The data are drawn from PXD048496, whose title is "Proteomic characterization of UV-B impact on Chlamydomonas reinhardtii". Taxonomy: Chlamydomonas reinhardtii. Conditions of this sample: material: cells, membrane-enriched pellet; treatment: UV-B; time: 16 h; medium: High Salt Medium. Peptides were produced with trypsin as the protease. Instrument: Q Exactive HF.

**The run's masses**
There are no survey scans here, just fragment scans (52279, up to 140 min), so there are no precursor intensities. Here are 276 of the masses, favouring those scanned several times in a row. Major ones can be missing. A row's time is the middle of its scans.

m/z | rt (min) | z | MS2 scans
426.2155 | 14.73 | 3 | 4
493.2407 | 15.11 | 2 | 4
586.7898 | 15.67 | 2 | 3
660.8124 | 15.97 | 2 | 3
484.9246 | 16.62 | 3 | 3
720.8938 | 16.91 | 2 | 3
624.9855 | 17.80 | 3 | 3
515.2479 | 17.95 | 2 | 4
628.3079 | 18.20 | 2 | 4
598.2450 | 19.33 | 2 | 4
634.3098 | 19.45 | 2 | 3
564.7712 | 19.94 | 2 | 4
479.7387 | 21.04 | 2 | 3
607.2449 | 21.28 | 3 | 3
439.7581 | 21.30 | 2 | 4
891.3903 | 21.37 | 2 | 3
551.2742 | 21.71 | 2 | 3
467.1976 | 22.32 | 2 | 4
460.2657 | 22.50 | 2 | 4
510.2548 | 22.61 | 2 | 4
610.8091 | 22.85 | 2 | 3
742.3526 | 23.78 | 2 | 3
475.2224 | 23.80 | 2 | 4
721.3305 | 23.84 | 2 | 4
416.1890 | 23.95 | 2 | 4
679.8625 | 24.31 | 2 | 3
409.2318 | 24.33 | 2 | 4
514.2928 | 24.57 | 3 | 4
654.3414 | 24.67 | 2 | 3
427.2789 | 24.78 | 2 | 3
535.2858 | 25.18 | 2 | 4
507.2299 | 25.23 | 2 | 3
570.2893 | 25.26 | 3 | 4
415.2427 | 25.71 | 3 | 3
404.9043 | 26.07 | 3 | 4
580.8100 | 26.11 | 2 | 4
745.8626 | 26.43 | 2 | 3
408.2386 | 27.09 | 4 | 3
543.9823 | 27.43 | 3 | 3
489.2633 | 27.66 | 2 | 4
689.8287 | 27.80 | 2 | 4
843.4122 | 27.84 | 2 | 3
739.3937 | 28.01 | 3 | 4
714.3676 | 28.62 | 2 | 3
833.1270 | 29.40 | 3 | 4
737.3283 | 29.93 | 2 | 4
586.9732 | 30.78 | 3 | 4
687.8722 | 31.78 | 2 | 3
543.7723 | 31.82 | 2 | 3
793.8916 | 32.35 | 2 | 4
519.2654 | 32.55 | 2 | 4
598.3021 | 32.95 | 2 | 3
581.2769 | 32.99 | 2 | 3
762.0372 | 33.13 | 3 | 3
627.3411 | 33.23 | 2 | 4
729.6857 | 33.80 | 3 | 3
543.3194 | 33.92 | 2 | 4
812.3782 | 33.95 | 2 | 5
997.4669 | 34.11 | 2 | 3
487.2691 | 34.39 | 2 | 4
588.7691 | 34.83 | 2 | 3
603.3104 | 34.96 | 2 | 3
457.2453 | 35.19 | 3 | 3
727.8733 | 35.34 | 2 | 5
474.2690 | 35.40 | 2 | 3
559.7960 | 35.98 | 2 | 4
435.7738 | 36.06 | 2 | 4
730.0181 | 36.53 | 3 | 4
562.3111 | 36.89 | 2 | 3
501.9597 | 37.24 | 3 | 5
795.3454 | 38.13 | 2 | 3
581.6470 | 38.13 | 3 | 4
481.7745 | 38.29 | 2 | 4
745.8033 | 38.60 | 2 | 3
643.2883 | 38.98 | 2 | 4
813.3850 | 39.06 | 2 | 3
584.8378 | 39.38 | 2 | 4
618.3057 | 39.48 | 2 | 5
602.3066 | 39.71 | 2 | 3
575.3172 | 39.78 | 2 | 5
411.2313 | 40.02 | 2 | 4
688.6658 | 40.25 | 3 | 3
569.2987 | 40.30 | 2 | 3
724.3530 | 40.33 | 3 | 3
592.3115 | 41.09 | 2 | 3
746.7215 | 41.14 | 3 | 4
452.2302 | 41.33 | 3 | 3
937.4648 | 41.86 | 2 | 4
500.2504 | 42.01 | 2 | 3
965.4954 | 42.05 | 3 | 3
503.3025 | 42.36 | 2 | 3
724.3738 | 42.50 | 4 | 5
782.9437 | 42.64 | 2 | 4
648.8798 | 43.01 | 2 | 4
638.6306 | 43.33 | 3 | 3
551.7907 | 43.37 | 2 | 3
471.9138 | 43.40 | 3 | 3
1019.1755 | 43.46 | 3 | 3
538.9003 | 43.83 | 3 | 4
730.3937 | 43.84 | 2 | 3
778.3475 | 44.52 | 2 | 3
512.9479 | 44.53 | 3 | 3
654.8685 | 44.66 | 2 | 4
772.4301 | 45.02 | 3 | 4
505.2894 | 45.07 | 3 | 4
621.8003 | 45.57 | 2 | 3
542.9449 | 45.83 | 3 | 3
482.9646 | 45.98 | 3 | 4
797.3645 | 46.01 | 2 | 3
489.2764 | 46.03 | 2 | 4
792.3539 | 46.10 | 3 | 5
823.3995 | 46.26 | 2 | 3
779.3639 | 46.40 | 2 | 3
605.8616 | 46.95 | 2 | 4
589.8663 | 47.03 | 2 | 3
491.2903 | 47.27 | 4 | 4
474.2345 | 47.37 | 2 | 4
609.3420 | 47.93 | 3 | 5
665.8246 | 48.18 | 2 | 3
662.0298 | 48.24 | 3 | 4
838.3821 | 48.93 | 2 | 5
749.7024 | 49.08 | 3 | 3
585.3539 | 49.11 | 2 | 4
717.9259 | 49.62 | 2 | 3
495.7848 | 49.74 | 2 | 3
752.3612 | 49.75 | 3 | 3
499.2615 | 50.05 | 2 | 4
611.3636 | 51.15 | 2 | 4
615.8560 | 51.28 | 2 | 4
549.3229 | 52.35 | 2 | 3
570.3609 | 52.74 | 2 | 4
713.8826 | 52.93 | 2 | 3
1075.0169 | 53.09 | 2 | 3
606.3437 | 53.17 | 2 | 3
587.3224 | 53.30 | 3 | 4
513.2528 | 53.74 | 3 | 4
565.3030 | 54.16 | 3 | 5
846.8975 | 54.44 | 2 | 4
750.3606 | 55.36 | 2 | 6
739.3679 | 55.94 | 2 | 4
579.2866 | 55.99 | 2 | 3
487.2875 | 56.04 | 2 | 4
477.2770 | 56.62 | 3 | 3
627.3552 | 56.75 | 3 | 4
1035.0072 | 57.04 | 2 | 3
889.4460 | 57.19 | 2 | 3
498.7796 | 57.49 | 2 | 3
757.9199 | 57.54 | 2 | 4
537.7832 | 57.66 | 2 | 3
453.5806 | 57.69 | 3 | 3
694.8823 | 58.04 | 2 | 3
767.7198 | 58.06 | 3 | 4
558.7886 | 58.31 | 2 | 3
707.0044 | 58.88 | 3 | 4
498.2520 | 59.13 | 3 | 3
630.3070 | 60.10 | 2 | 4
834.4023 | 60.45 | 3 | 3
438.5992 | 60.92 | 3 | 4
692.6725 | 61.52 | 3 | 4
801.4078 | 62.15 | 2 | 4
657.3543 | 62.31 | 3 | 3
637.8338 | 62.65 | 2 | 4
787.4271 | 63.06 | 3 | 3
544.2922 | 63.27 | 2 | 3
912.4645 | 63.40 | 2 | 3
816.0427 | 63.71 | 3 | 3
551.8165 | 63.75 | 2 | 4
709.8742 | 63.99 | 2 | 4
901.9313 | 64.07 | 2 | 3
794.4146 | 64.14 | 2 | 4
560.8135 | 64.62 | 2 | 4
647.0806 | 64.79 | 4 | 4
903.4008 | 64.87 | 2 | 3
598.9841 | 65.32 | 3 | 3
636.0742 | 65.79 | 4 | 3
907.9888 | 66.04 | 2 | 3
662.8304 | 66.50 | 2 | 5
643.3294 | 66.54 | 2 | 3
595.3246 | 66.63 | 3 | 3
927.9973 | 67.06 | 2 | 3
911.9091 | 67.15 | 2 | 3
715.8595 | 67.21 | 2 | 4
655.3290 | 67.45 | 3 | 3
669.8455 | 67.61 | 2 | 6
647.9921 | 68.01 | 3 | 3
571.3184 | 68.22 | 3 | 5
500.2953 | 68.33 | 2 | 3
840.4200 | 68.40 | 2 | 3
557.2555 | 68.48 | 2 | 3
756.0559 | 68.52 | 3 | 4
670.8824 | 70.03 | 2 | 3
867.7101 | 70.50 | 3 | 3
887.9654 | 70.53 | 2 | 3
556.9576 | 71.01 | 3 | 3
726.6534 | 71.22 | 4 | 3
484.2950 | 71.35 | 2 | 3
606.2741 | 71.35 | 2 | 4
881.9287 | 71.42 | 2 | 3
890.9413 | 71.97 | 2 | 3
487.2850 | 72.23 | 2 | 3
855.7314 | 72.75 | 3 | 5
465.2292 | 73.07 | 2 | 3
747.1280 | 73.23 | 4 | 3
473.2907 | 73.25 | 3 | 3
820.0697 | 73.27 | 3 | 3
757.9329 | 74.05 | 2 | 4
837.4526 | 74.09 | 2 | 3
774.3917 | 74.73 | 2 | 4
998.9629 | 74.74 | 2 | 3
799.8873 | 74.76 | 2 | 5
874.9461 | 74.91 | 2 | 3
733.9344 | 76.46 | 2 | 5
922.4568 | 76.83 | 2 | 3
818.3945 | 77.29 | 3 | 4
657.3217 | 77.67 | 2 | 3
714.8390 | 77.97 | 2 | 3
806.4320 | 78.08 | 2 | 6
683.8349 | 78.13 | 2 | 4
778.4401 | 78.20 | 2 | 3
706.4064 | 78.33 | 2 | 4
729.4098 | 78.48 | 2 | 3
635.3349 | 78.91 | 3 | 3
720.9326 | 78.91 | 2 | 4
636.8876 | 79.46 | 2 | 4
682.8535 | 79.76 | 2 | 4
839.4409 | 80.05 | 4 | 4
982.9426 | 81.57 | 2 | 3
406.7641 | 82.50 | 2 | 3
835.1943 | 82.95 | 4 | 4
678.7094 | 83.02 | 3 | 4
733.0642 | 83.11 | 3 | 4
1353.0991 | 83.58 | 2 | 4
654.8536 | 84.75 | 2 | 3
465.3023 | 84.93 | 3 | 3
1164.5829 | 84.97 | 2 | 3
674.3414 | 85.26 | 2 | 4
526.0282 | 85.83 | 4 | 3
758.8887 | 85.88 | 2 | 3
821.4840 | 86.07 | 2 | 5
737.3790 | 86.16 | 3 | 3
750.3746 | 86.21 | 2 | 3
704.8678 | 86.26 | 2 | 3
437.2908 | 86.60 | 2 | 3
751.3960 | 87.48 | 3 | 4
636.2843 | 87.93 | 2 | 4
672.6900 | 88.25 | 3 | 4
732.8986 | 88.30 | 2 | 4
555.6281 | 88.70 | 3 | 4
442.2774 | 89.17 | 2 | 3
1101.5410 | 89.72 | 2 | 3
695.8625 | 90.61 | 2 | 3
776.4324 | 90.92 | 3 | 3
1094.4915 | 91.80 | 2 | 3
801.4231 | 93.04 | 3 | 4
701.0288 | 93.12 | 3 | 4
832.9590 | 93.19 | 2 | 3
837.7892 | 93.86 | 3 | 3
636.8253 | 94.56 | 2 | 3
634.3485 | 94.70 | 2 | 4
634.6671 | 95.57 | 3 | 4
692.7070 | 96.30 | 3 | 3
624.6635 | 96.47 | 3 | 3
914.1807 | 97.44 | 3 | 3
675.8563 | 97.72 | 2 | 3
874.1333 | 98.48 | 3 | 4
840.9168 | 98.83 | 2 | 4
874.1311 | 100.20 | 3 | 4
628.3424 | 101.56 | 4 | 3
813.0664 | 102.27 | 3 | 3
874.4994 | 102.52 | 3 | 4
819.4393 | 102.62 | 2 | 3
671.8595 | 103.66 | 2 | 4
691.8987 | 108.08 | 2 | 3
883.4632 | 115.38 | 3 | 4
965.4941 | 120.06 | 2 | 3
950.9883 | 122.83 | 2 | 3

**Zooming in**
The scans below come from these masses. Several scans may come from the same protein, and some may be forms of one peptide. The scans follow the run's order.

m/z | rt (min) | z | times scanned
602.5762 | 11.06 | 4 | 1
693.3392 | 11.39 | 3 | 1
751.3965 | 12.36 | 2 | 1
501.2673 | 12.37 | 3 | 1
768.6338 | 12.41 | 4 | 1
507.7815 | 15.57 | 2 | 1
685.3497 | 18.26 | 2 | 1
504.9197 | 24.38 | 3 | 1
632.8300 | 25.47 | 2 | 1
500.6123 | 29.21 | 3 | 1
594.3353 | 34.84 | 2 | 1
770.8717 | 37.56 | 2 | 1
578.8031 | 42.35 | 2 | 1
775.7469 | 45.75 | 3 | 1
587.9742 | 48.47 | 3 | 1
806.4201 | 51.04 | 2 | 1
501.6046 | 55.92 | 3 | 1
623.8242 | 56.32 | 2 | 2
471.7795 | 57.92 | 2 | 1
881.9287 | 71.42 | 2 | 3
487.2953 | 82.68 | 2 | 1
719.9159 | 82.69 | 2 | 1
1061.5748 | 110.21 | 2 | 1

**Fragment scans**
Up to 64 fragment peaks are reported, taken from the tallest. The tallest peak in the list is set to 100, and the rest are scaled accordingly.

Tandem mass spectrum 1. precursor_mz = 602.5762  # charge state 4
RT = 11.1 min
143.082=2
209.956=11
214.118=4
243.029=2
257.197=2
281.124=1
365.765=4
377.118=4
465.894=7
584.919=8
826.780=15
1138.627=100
Assignment: AAAATAGGAATGAAAGKPQGAAATAAKPR - 60%
Protein: Uncharacterized protein (CHLRE_16g682750v5, A0A2K3CUY3), if the peptide is right
Identified fragments: y12+ at 1138.627, b3+ at 214.118, b2+ at 143.082

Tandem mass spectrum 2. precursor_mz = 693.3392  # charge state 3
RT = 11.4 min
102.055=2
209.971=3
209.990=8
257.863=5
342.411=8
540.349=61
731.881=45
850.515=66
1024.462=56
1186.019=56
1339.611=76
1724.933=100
Assignment: GAEQTEPGAEEEPAAAPPAKK - 60%
Protein: Uncharacterized protein (CHLRE_16g682750v5, A0A2K3CUY3), if the peptide is right
Identified fragments: y9+ at 850.515, y5+ at 540.349, y15++ at 731.881, imm. E at 102.055

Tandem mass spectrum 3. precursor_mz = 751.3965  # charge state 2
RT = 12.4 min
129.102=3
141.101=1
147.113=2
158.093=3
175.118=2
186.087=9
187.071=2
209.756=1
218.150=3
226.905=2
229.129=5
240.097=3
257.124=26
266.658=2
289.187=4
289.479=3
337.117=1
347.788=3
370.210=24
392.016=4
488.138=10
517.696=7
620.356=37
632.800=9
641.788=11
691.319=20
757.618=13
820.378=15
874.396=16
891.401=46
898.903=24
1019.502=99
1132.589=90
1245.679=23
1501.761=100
Assignment: NAAIIKAEGESEAAK - 99%
Protein: Prohibitin (CHLRE_12g519350v5, A8J633)
Identified fragments: y10+ at 1019.502, y11+ at 1132.589, y9+ at 891.401, b3+ at 257.124, b4+ at 370.210, y12+ at 1245.679, y7+ at 691.319, y8+ at 820.378, b2+ at 186.087, a3+ at 229.129, y3+ at 289.187, y2+ at 218.150, y1-H2O+ at 129.102, b3-NH3+ at 240.097, a2+ at 158.093, y1+ at 147.113, internal EG at 187.071

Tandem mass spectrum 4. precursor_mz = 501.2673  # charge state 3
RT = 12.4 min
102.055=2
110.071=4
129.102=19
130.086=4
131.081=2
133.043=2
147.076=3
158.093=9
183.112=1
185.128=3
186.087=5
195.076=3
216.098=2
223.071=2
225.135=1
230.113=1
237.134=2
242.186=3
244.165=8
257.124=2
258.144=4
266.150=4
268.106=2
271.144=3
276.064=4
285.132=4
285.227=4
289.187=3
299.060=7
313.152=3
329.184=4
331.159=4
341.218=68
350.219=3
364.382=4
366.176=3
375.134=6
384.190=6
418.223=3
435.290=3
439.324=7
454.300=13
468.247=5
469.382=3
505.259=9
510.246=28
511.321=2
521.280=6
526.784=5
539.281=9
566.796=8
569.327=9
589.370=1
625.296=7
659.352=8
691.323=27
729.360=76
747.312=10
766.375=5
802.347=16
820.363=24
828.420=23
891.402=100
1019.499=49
The same neutral mass as scan 3, at another charge and at about the same time. The peaks in common include scan 3's b2+, b3+, y3+, y7+, y8+, y9+ and y10+.
Assignment: NAAIIKAEGESEAAK - 99%
Protein: Prohibitin (CHLRE_12g519350v5, A8J633)
Identified fragments: y9+ at 891.402, y10+ at 1019.499, y10++ at 510.246, y7+ at 691.323, y8+ at 820.363, y1-H2O+ at 129.102, y8-H2O+ at 802.347, y5+ at 505.259, a2+ at 158.093, y11++ at 566.796, b2+ at 186.087, y1-NH3+ at 130.086, internal IK at 242.186, y3+ at 289.187, internal AI at 185.128, y4+ at 418.223, imm. E at 102.055, b3+ at 257.124
Probable co-eluting peptide: SSVC(cam)DIPPK (2+, m/z 501.75): y2+ at 244.165, y3+ at 341.218, y4+ at 454.300, y5+ at 569.327, y6+ at 729.360, y7+ at 828.420

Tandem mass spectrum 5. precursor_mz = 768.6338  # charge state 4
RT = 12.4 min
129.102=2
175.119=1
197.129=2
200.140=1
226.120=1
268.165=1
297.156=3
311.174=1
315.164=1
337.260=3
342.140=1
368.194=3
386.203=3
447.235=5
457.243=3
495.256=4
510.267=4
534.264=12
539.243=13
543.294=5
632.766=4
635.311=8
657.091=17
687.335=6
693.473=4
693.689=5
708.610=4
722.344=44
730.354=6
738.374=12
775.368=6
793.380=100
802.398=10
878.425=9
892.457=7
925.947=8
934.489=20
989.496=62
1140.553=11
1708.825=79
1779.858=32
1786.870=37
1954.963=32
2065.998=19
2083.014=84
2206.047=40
Assignment: AKPGPTADPVQTEQQHTPAQPVASTSGSQR - 90%
Protein: Uncharacterized protein (CHLRE_17g712400v5, A0A2K3CPQ6)
Identified fragments: y8+ at 793.380, b20+ at 2083.014, y10+ at 989.496, y7+ at 722.344, b17+ at 1786.870, b19+ at 1954.963, y17+ at 1779.858, b10+ at 934.489, b20-NH3+ at 2065.998, internal PGPTAD at 539.243, b8+ at 738.374, y5+ at 534.264, y6+ at 635.311, y9+ at 892.457, y8-H2O+ at 775.368, y4+ at 447.235, y10++ at 495.256, internal PAQ at 297.156, internal PV at 197.129, internal PVA at 268.165, internal QP at 226.120, y1+ at 175.119, b2+ at 200.140

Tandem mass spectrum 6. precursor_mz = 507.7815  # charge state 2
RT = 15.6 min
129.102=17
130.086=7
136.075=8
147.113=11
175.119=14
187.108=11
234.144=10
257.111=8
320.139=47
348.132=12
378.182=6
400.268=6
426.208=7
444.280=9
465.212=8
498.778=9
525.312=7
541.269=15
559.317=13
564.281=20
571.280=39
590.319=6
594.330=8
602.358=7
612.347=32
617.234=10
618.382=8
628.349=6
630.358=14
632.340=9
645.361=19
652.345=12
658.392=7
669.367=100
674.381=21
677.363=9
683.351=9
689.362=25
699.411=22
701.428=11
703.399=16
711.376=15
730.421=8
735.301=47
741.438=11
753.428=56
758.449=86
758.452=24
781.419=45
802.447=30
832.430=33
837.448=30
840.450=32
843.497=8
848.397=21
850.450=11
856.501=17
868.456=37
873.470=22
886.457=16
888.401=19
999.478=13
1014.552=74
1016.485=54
Assignment: (fo)-LDGTRPLSK - 85%
Protein: Small ribosomal subunit protein uS17c (CHLRE_02g118950v5, A8JGS2)
Identified fragments: p+ at 1014.552, a7+ at 753.428, b7+ at 781.419, b5+ at 571.280, b8+ at 868.456, a8+ at 840.450, y7+ at 758.452, y8+ at 873.470, y1-H2O+ at 129.102, y6+ at 701.428, y1+ at 147.113, b8-H2O+ at 850.450, y2+ at 234.144, p-H2O++ at 498.778, y4+ at 444.280, b2+ at 257.111, y1-NH3+ at 130.086

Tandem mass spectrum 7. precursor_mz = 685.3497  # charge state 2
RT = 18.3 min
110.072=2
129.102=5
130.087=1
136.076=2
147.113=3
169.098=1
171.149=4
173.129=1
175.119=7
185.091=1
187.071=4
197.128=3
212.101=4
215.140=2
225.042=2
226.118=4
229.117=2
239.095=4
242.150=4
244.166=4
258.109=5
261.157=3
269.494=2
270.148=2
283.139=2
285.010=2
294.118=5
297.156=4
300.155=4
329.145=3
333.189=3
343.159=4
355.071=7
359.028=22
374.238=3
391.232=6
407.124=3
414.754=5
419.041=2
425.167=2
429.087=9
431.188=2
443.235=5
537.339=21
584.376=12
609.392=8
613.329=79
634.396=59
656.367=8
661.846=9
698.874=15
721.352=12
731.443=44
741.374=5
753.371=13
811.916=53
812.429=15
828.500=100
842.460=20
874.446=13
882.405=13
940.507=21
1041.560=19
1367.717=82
Assignment: GEAAAQEEPLLGGK - 90%
Protein: Uncharacterized protein (CHLRE_06g260100v5, A0A2K3DML1)
Identified fragments: y8+ at 842.460, y10+ at 1041.560, y6+ at 584.376, b3+ at 258.109, y1-H2O+ at 129.102, b2+ at 187.071, y4+ at 374.238, y3+ at 261.157, y1+ at 147.113, b4+ at 329.145, y1-NH3+ at 130.087

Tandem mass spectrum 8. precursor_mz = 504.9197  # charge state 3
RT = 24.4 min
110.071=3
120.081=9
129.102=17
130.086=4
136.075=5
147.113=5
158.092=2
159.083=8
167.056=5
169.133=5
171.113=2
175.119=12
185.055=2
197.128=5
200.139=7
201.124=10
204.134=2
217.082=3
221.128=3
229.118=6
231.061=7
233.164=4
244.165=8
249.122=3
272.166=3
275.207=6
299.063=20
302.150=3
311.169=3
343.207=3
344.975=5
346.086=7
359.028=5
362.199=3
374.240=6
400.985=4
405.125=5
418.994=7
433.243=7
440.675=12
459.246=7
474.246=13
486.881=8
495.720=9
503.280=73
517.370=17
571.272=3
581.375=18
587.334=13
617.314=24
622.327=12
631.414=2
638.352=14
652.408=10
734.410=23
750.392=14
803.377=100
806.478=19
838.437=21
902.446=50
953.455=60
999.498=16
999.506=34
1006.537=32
Assignment: GVLDEPVGEGTHFR - 99%
Protein: Prohibitin (CHLRE_12g519350v5, A8J633)
Identified fragments: y7+ at 803.377, b10+ at 953.455, y8+ at 902.446, y5+ at 617.314, a2+ at 129.102, y9+ at 999.498, y1+ at 175.119, imm. F at 120.081, y3+ at 459.246, imm. H at 110.071, y1-NH3+ at 158.092

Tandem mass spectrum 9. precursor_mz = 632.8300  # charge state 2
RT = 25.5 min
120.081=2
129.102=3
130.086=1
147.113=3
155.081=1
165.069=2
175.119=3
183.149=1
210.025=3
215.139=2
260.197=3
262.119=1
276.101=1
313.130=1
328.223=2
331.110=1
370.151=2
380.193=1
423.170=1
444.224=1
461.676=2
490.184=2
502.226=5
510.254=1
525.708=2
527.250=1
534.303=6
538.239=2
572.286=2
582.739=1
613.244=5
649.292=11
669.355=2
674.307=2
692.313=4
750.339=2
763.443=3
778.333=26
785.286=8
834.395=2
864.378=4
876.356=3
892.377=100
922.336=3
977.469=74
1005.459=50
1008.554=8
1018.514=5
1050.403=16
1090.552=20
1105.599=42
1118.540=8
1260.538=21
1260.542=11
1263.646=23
Assignment: RDETFENIIK - 99%
Protein: Phototropin (PHOT, Q8LPD9)
Identified fragments: b7+ at 892.377, a8+ at 977.469, b8+ at 1005.459, b6+ at 778.333, y9-H2O+ at 1090.552, b5+ at 649.292, b9+ at 1118.540, b4+ at 502.226, a7+ at 864.378, y2+ at 260.197, y1-H2O+ at 129.102, y6+ at 763.443, y1+ at 147.113, a6+ at 750.339, imm. F at 120.081, y1-NH3+ at 130.086

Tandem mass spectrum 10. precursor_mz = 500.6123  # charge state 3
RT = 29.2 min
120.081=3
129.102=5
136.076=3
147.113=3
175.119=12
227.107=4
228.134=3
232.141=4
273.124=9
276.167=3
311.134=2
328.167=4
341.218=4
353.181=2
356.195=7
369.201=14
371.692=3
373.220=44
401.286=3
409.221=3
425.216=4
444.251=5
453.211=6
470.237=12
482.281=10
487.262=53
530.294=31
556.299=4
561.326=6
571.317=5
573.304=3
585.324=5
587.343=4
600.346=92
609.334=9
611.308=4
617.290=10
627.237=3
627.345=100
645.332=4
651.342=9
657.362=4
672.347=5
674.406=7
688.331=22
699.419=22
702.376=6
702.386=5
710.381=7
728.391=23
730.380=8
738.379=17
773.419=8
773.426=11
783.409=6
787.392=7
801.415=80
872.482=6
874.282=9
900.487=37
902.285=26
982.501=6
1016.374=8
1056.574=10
Assignment: APFKEDIVLNPTR - 99%
Protein: Regulator of chromosome condensation (CHLRE_17g742200v5, A8JEA7)
Identified fragments: y5+ at 600.346, b7+ at 801.415, y4+ at 487.262, y3+ at 373.220, b8+ at 900.487, y6+ at 699.419, b6+ at 688.331, y1+ at 175.119, y4-NH3+ at 470.237, y9+ at 1056.574, internal PFKED at 617.290, internal PFKEDI at 730.380, a7+ at 773.419, y3-NH3+ at 356.195, a8+ at 872.482, b7-H2O+ at 783.409, y11-H2O++ at 657.362, y2+ at 276.167, b5+ at 573.304, imm. F at 120.081, internal LN at 228.134

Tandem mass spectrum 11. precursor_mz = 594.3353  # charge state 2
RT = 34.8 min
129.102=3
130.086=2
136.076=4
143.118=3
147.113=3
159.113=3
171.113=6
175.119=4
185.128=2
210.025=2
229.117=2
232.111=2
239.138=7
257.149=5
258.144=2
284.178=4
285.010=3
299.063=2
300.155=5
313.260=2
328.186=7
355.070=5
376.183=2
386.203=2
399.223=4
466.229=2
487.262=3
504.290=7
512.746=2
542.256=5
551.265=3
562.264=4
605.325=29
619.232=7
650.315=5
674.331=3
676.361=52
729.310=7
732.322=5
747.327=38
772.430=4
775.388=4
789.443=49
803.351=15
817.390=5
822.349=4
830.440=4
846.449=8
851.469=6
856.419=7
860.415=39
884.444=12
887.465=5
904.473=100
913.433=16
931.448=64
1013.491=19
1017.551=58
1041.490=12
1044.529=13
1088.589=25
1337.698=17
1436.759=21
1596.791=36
Assignment: VALDLATTVER - 99%
Protein: Phototropin (PHOT, Q8LPD9)
Identified fragments: y8+ at 904.473, y9+ at 1017.551, y6+ at 676.361, y7+ at 789.443, y5+ at 605.325, y10+ at 1088.589, b2+ at 171.113, internal ALD at 300.155, y1+ at 175.119, b4+ at 399.223, a2+ at 143.118, y3-NH3+ at 386.203, internal LD at 229.117, internal AL at 185.128

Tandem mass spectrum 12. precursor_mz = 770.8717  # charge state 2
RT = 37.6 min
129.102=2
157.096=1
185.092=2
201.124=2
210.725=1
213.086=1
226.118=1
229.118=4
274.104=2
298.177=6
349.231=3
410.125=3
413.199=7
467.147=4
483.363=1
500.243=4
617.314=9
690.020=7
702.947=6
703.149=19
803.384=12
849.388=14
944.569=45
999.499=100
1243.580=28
Assignment: (fo)-GVLDEPVGEGTHFR - 35%
Protein: Prohibitin (CHLRE_12g519350v5, A8J633), if the peptide is right
Identified fragments: y9+ at 999.499, y11+ at 1243.580, y7+ at 803.384, y5+ at 617.314, b4+ at 413.199, b3+ at 298.177, internal LD at 229.118, b2+ at 185.092, internal LD-CO at 201.124, a2+ at 157.096

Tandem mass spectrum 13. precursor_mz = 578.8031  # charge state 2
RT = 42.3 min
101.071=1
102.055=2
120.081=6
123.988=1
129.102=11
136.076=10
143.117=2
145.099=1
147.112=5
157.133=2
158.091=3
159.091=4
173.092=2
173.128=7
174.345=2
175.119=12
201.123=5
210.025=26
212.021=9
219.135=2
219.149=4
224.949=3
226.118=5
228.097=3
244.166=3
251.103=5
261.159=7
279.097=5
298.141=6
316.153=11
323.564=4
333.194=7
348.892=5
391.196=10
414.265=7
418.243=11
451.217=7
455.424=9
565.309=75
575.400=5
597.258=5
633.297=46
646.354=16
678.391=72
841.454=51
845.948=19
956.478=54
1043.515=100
Assignment: LSDYLFTAAR - 99%
Protein: Corrinoid adenosyltransferase MMAB (CHLRE_01g005850v5, A0A2K3E513)
Identified fragments: y9+ at 1043.515, y5+ at 565.309, y6+ at 678.391, y8+ at 956.478, y7+ at 841.454, y1+ at 175.119, b3+ at 316.153, y4+ at 418.243, imm. Y at 136.076, internal FTAA at 391.196, a2+ at 173.128, internal LF at 261.159, imm. F at 120.081, b3-H2O+ at 298.141, internal DY-CO at 251.103, internal DY at 279.097, b2+ at 201.123, y1-NH3+ at 158.091, internal TA at 173.092, internal TA-CO at 145.099

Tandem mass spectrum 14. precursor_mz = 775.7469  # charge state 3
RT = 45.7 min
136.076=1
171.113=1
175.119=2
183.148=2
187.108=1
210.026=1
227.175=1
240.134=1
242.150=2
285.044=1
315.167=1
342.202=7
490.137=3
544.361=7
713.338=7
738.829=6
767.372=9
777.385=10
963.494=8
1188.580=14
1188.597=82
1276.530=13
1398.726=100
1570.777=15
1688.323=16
Assignment: LIDVGSAVATPLPTSDEDKLQR - 90%
Protein: Corrinoid adenosyltransferase MMAB (CHLRE_01g005850v5, A0A2K3E513)
Identified fragments: y12+ at 1398.726, y10+ at 1188.580, y14-NH3++ at 777.385, y4+ at 544.361, b3+ at 342.202, y1+ at 175.119, internal LQ at 242.150, internal VGSA at 315.167, b2+ at 227.175, internal AV at 171.113

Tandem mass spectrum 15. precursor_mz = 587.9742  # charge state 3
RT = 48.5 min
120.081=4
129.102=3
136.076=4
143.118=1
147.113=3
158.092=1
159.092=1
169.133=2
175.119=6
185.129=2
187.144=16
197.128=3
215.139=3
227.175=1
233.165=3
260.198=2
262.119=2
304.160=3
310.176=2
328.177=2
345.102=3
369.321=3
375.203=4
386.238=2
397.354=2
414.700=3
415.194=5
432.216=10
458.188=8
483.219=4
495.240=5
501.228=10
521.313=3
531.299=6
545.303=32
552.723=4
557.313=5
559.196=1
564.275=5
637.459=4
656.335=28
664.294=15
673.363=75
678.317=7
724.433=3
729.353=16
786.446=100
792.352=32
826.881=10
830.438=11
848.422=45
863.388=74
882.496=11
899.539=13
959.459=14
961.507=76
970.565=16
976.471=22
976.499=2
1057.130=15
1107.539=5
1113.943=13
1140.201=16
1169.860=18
Assignment: ADDKAYQALLQLQER - 99%
Protein: Phototropin (PHOT, Q8LPD9)
Identified fragments: y6+ at 786.446, y5+ at 673.363, b8+ at 863.388, y4+ at 545.303, b7+ at 792.352, y5-NH3+ at 656.335, b9+ at 976.471, y8+ at 970.565, b6+ at 664.294, y7+ at 899.539, y7-NH3+ at 882.496, y3+ at 432.216, b5+ at 501.228, y1+ at 175.119, y3-NH3+ at 415.194, b5-H2O+ at 483.219, imm. Y at 136.076, y2+ at 304.160, y5-H2O++ at 328.177, internal AL at 185.129, internal LL at 227.175, y1-NH3+ at 158.092

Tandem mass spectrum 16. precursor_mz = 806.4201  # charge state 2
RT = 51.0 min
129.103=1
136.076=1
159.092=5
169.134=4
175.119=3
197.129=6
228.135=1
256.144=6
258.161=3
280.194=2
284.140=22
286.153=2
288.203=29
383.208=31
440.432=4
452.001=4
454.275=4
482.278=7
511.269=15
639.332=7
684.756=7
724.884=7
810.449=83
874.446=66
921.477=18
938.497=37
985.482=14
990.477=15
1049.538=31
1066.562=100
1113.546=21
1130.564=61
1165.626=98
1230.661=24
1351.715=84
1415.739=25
Assignment: VPWVQQPNIM(ox)DIR - 99%
Protein: Prohibitin (CHLRE_12g519350v5, A8J633)
Identified fragments: y9-CH4SO+ at 1066.562, y10-CH4SO+ at 1165.626, y11-CH4SO+ at 1351.715, y7-CH4SO+ at 810.449, y7+ at 874.446, y9+ at 1130.564, b3+ at 383.208, y2+ at 288.203, y9-NH3+ at 1113.546, internal PWVQ at 511.269, y8-NH3+ at 985.482, b4+ at 482.278, b2+ at 197.129, imm. W at 159.092, a2+ at 169.134, y1+ at 175.119

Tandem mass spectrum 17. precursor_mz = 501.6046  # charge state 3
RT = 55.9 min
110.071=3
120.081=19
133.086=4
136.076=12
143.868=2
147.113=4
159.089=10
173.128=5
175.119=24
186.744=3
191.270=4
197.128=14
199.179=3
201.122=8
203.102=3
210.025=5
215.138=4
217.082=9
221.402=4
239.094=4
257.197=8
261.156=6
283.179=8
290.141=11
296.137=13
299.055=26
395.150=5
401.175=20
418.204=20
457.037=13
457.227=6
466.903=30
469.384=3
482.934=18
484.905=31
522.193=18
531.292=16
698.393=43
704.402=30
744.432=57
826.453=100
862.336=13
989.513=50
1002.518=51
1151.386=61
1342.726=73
Assignment: LSEALYQTFFKR - 90%
Protein: Complex III subunit 9 (CHLRE_11g468950v5, A8JC51)
Identified fragments: y6+ at 826.453, y7+ at 989.513, y5+ at 698.393, y1+ at 175.119, imm. F at 120.081, imm. Y at 136.076, b2+ at 201.122, a2+ at 173.128

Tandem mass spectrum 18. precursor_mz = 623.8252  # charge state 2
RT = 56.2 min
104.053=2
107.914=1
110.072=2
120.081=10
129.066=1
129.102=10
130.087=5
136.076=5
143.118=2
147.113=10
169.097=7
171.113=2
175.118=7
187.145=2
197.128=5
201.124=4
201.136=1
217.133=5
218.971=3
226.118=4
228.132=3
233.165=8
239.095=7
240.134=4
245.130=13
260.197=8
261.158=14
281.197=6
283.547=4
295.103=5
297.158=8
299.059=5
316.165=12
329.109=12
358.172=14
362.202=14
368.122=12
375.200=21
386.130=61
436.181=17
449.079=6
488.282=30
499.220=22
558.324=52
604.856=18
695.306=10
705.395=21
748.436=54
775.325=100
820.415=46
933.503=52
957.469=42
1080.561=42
Assignment: (fo)-EGNGLFIINNK - 90%
Protein: Small ribosomal subunit protein uS9c (rps9, O20029)
Identified fragments: b4+ at 386.130, y6+ at 748.436, y4+ at 488.282, b5+ at 499.220, y3+ at 375.200, y3-NH3+ at 358.172, y2+ at 261.158, b3+ at 329.109, b4-H2O+ at 368.122, imm. F at 120.081, y1+ at 147.113, y1-H2O+ at 129.102, y1-NH3+ at 130.087

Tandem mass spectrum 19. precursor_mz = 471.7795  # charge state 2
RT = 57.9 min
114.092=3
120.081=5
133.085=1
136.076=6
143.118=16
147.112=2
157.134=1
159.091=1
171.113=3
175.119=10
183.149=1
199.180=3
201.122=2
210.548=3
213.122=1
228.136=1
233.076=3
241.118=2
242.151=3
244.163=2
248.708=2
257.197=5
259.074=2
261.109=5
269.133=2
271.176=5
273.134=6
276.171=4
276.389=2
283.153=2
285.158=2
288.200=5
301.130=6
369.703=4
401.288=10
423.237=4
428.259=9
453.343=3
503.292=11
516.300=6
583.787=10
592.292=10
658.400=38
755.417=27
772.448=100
Assignment: GINWALLR - 90%
Protein: Phototropin (PHOT, Q8LPD9)
Identified fragments: y6+ at 772.448, y5+ at 658.400, y6-NH3+ at 755.417, a2+ at 143.118, y1+ at 175.119, y3+ at 401.288, internal NW at 301.130, internal NW-CO at 273.134, y2-NH3+ at 271.176, y2+ at 288.200, b2+ at 171.113, b3+ at 285.158, imm. W at 159.091, internal IN at 228.136

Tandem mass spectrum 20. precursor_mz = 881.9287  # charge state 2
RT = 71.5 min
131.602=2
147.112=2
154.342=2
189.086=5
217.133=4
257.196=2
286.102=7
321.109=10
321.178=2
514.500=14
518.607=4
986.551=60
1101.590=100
Assignment: STDNPFDGAEDLQLLK - 90%
Protein: Uncharacterized protein (CHLRE_16g691352v5, A0A2K3CSI4)
Identified fragments: y10+ at 1101.590, y9+ at 986.551, b3-H2O+ at 286.102, b2+ at 189.086, y1+ at 147.112

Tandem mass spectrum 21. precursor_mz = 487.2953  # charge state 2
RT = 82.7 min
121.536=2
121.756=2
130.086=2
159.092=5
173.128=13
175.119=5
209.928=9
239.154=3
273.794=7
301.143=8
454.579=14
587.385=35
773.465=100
Assignment: SIWSVLLR - 90%
Protein: Uncharacterized protein (CHLRE_02g092350v5, A8I9D0)
Identified fragments: y6+ at 773.465, y5+ at 587.385, a2+ at 173.128, y1+ at 175.119, imm. W at 159.092

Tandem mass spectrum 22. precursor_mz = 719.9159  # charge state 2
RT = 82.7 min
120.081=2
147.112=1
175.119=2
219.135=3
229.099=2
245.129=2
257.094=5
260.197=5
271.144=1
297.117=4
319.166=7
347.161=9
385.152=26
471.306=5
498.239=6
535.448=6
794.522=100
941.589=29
Assignment: C(pyrocam)LQIFPVKPVVR - 40%
Protein: Uncharacterized protein (CHLRE_12g535350v5, A0A2K3D540), if the peptide is right
Identified fragments: y7+ at 794.522, y8+ at 941.589, b3+ at 385.152, b4+ at 498.239, b2+ at 257.094, a2+ at 229.099, y1+ at 175.119, internal FP at 245.129, imm. F at 120.081

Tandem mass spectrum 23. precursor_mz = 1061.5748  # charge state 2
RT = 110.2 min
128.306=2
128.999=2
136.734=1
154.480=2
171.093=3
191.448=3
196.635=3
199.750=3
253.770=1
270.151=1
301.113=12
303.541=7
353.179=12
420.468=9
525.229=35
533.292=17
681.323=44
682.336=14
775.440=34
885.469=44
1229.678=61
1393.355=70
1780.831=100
Assignment: (pyro)-QLGAGDVGLVDLVQLQGSELK - 90%
Protein: Phototropin (PHOT, Q8LPD9)
Identified fragments: y11+ at 1229.678, y17++ at 885.469, b8+ at 681.323, b6+ at 525.229, y5+ at 533.292, b4+ at 353.179, internal GAGD at 301.113

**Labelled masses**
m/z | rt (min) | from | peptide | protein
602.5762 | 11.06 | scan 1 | AAAATAGGAATGAAAGKPQGAAATAAKPR (uncertain) | Uncharacterized protein (A0A2K3CUY3), if the peptide is right
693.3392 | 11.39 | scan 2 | GAEQTEPGAEEEPAAAPPAKK (uncertain) | Uncharacterized protein (A0A2K3CUY3), if the peptide is right
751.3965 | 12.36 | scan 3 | NAAIIKAEGESEAAK | Prohibitin (A8J633)
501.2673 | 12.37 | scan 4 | NAAIIKAEGESEAAK | Prohibitin (A8J633)
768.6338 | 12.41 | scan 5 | AKPGPTADPVQTEQQHTPAQPVASTSGSQR | Uncharacterized protein (A0A2K3CPQ6)
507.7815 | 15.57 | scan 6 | (fo)-LDGTRPLSK | Small ribosomal subunit protein uS17c (A8JGS2)
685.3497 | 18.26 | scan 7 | GEAAAQEEPLLGGK | Uncharacterized protein (A0A2K3DML1)
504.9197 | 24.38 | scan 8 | GVLDEPVGEGTHFR | Prohibitin (A8J633)
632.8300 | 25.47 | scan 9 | RDETFENIIK | PHOT
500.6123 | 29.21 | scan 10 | APFKEDIVLNPTR | Regulator of chromosome condensation (A8JEA7)
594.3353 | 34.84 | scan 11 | VALDLATTVER | PHOT
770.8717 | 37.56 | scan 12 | (fo)-GVLDEPVGEGTHFR (only a guess) | Prohibitin (A8J633), if the peptide is right
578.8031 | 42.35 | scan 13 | LSDYLFTAAR | Corrinoid adenosyltransferase MMAB (A0A2K3E513)
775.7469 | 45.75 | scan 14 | LIDVGSAVATPLPTSDEDKLQR | Corrinoid adenosyltransferase MMAB (A0A2K3E513)
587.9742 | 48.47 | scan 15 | ADDKAYQALLQLQER | PHOT
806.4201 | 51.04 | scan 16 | VPWVQQPNIM(ox)DIR | Prohibitin (A8J633)
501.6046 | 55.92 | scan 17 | LSEALYQTFFKR | Complex III subunit 9 (A8JC51)
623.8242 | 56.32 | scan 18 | (fo)-EGNGLFIINNK | rps9
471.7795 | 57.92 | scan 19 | GINWALLR | PHOT
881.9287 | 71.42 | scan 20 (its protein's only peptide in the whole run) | STDNPFDGAEDLQLLK | Uncharacterized protein (A0A2K3CSI4) (rests on one peptide)
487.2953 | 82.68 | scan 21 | SIWSVLLR | Uncharacterized protein (A8I9D0)
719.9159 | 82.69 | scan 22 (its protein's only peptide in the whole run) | C(pyrocam)LQIFPVKPVVR (only a guess) | Uncharacterized protein (A0A2K3D540), if the peptide is right (rests on one peptide)
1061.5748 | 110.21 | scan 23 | (pyro)-QLGAGDVGLVDLVQLQGSELK | PHOT

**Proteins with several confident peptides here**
- Scans 3, 4, 8 and 16: 3 peptides of Prohibitin (CHLRE_12g519350v5, A8J633). These scans cover residues 52-78 and 216-230 of its 282 residues. Scan 12 may belong here too.
- Scans 9, 11, 15, 19 and 23: 5 peptides of Phototropin (PHOT, Q8LPD9). These scans cover residues 200-210, 381-395, 409-429, 657-666 and 714-721 of its 749 residues.
- Scans 13 and 14: 2 peptides of Corrinoid adenosyltransferase MMAB (CHLRE_01g005850v5, A0A2K3E513). These scans cover residues 64-85 and 160-169 of its 187 residues.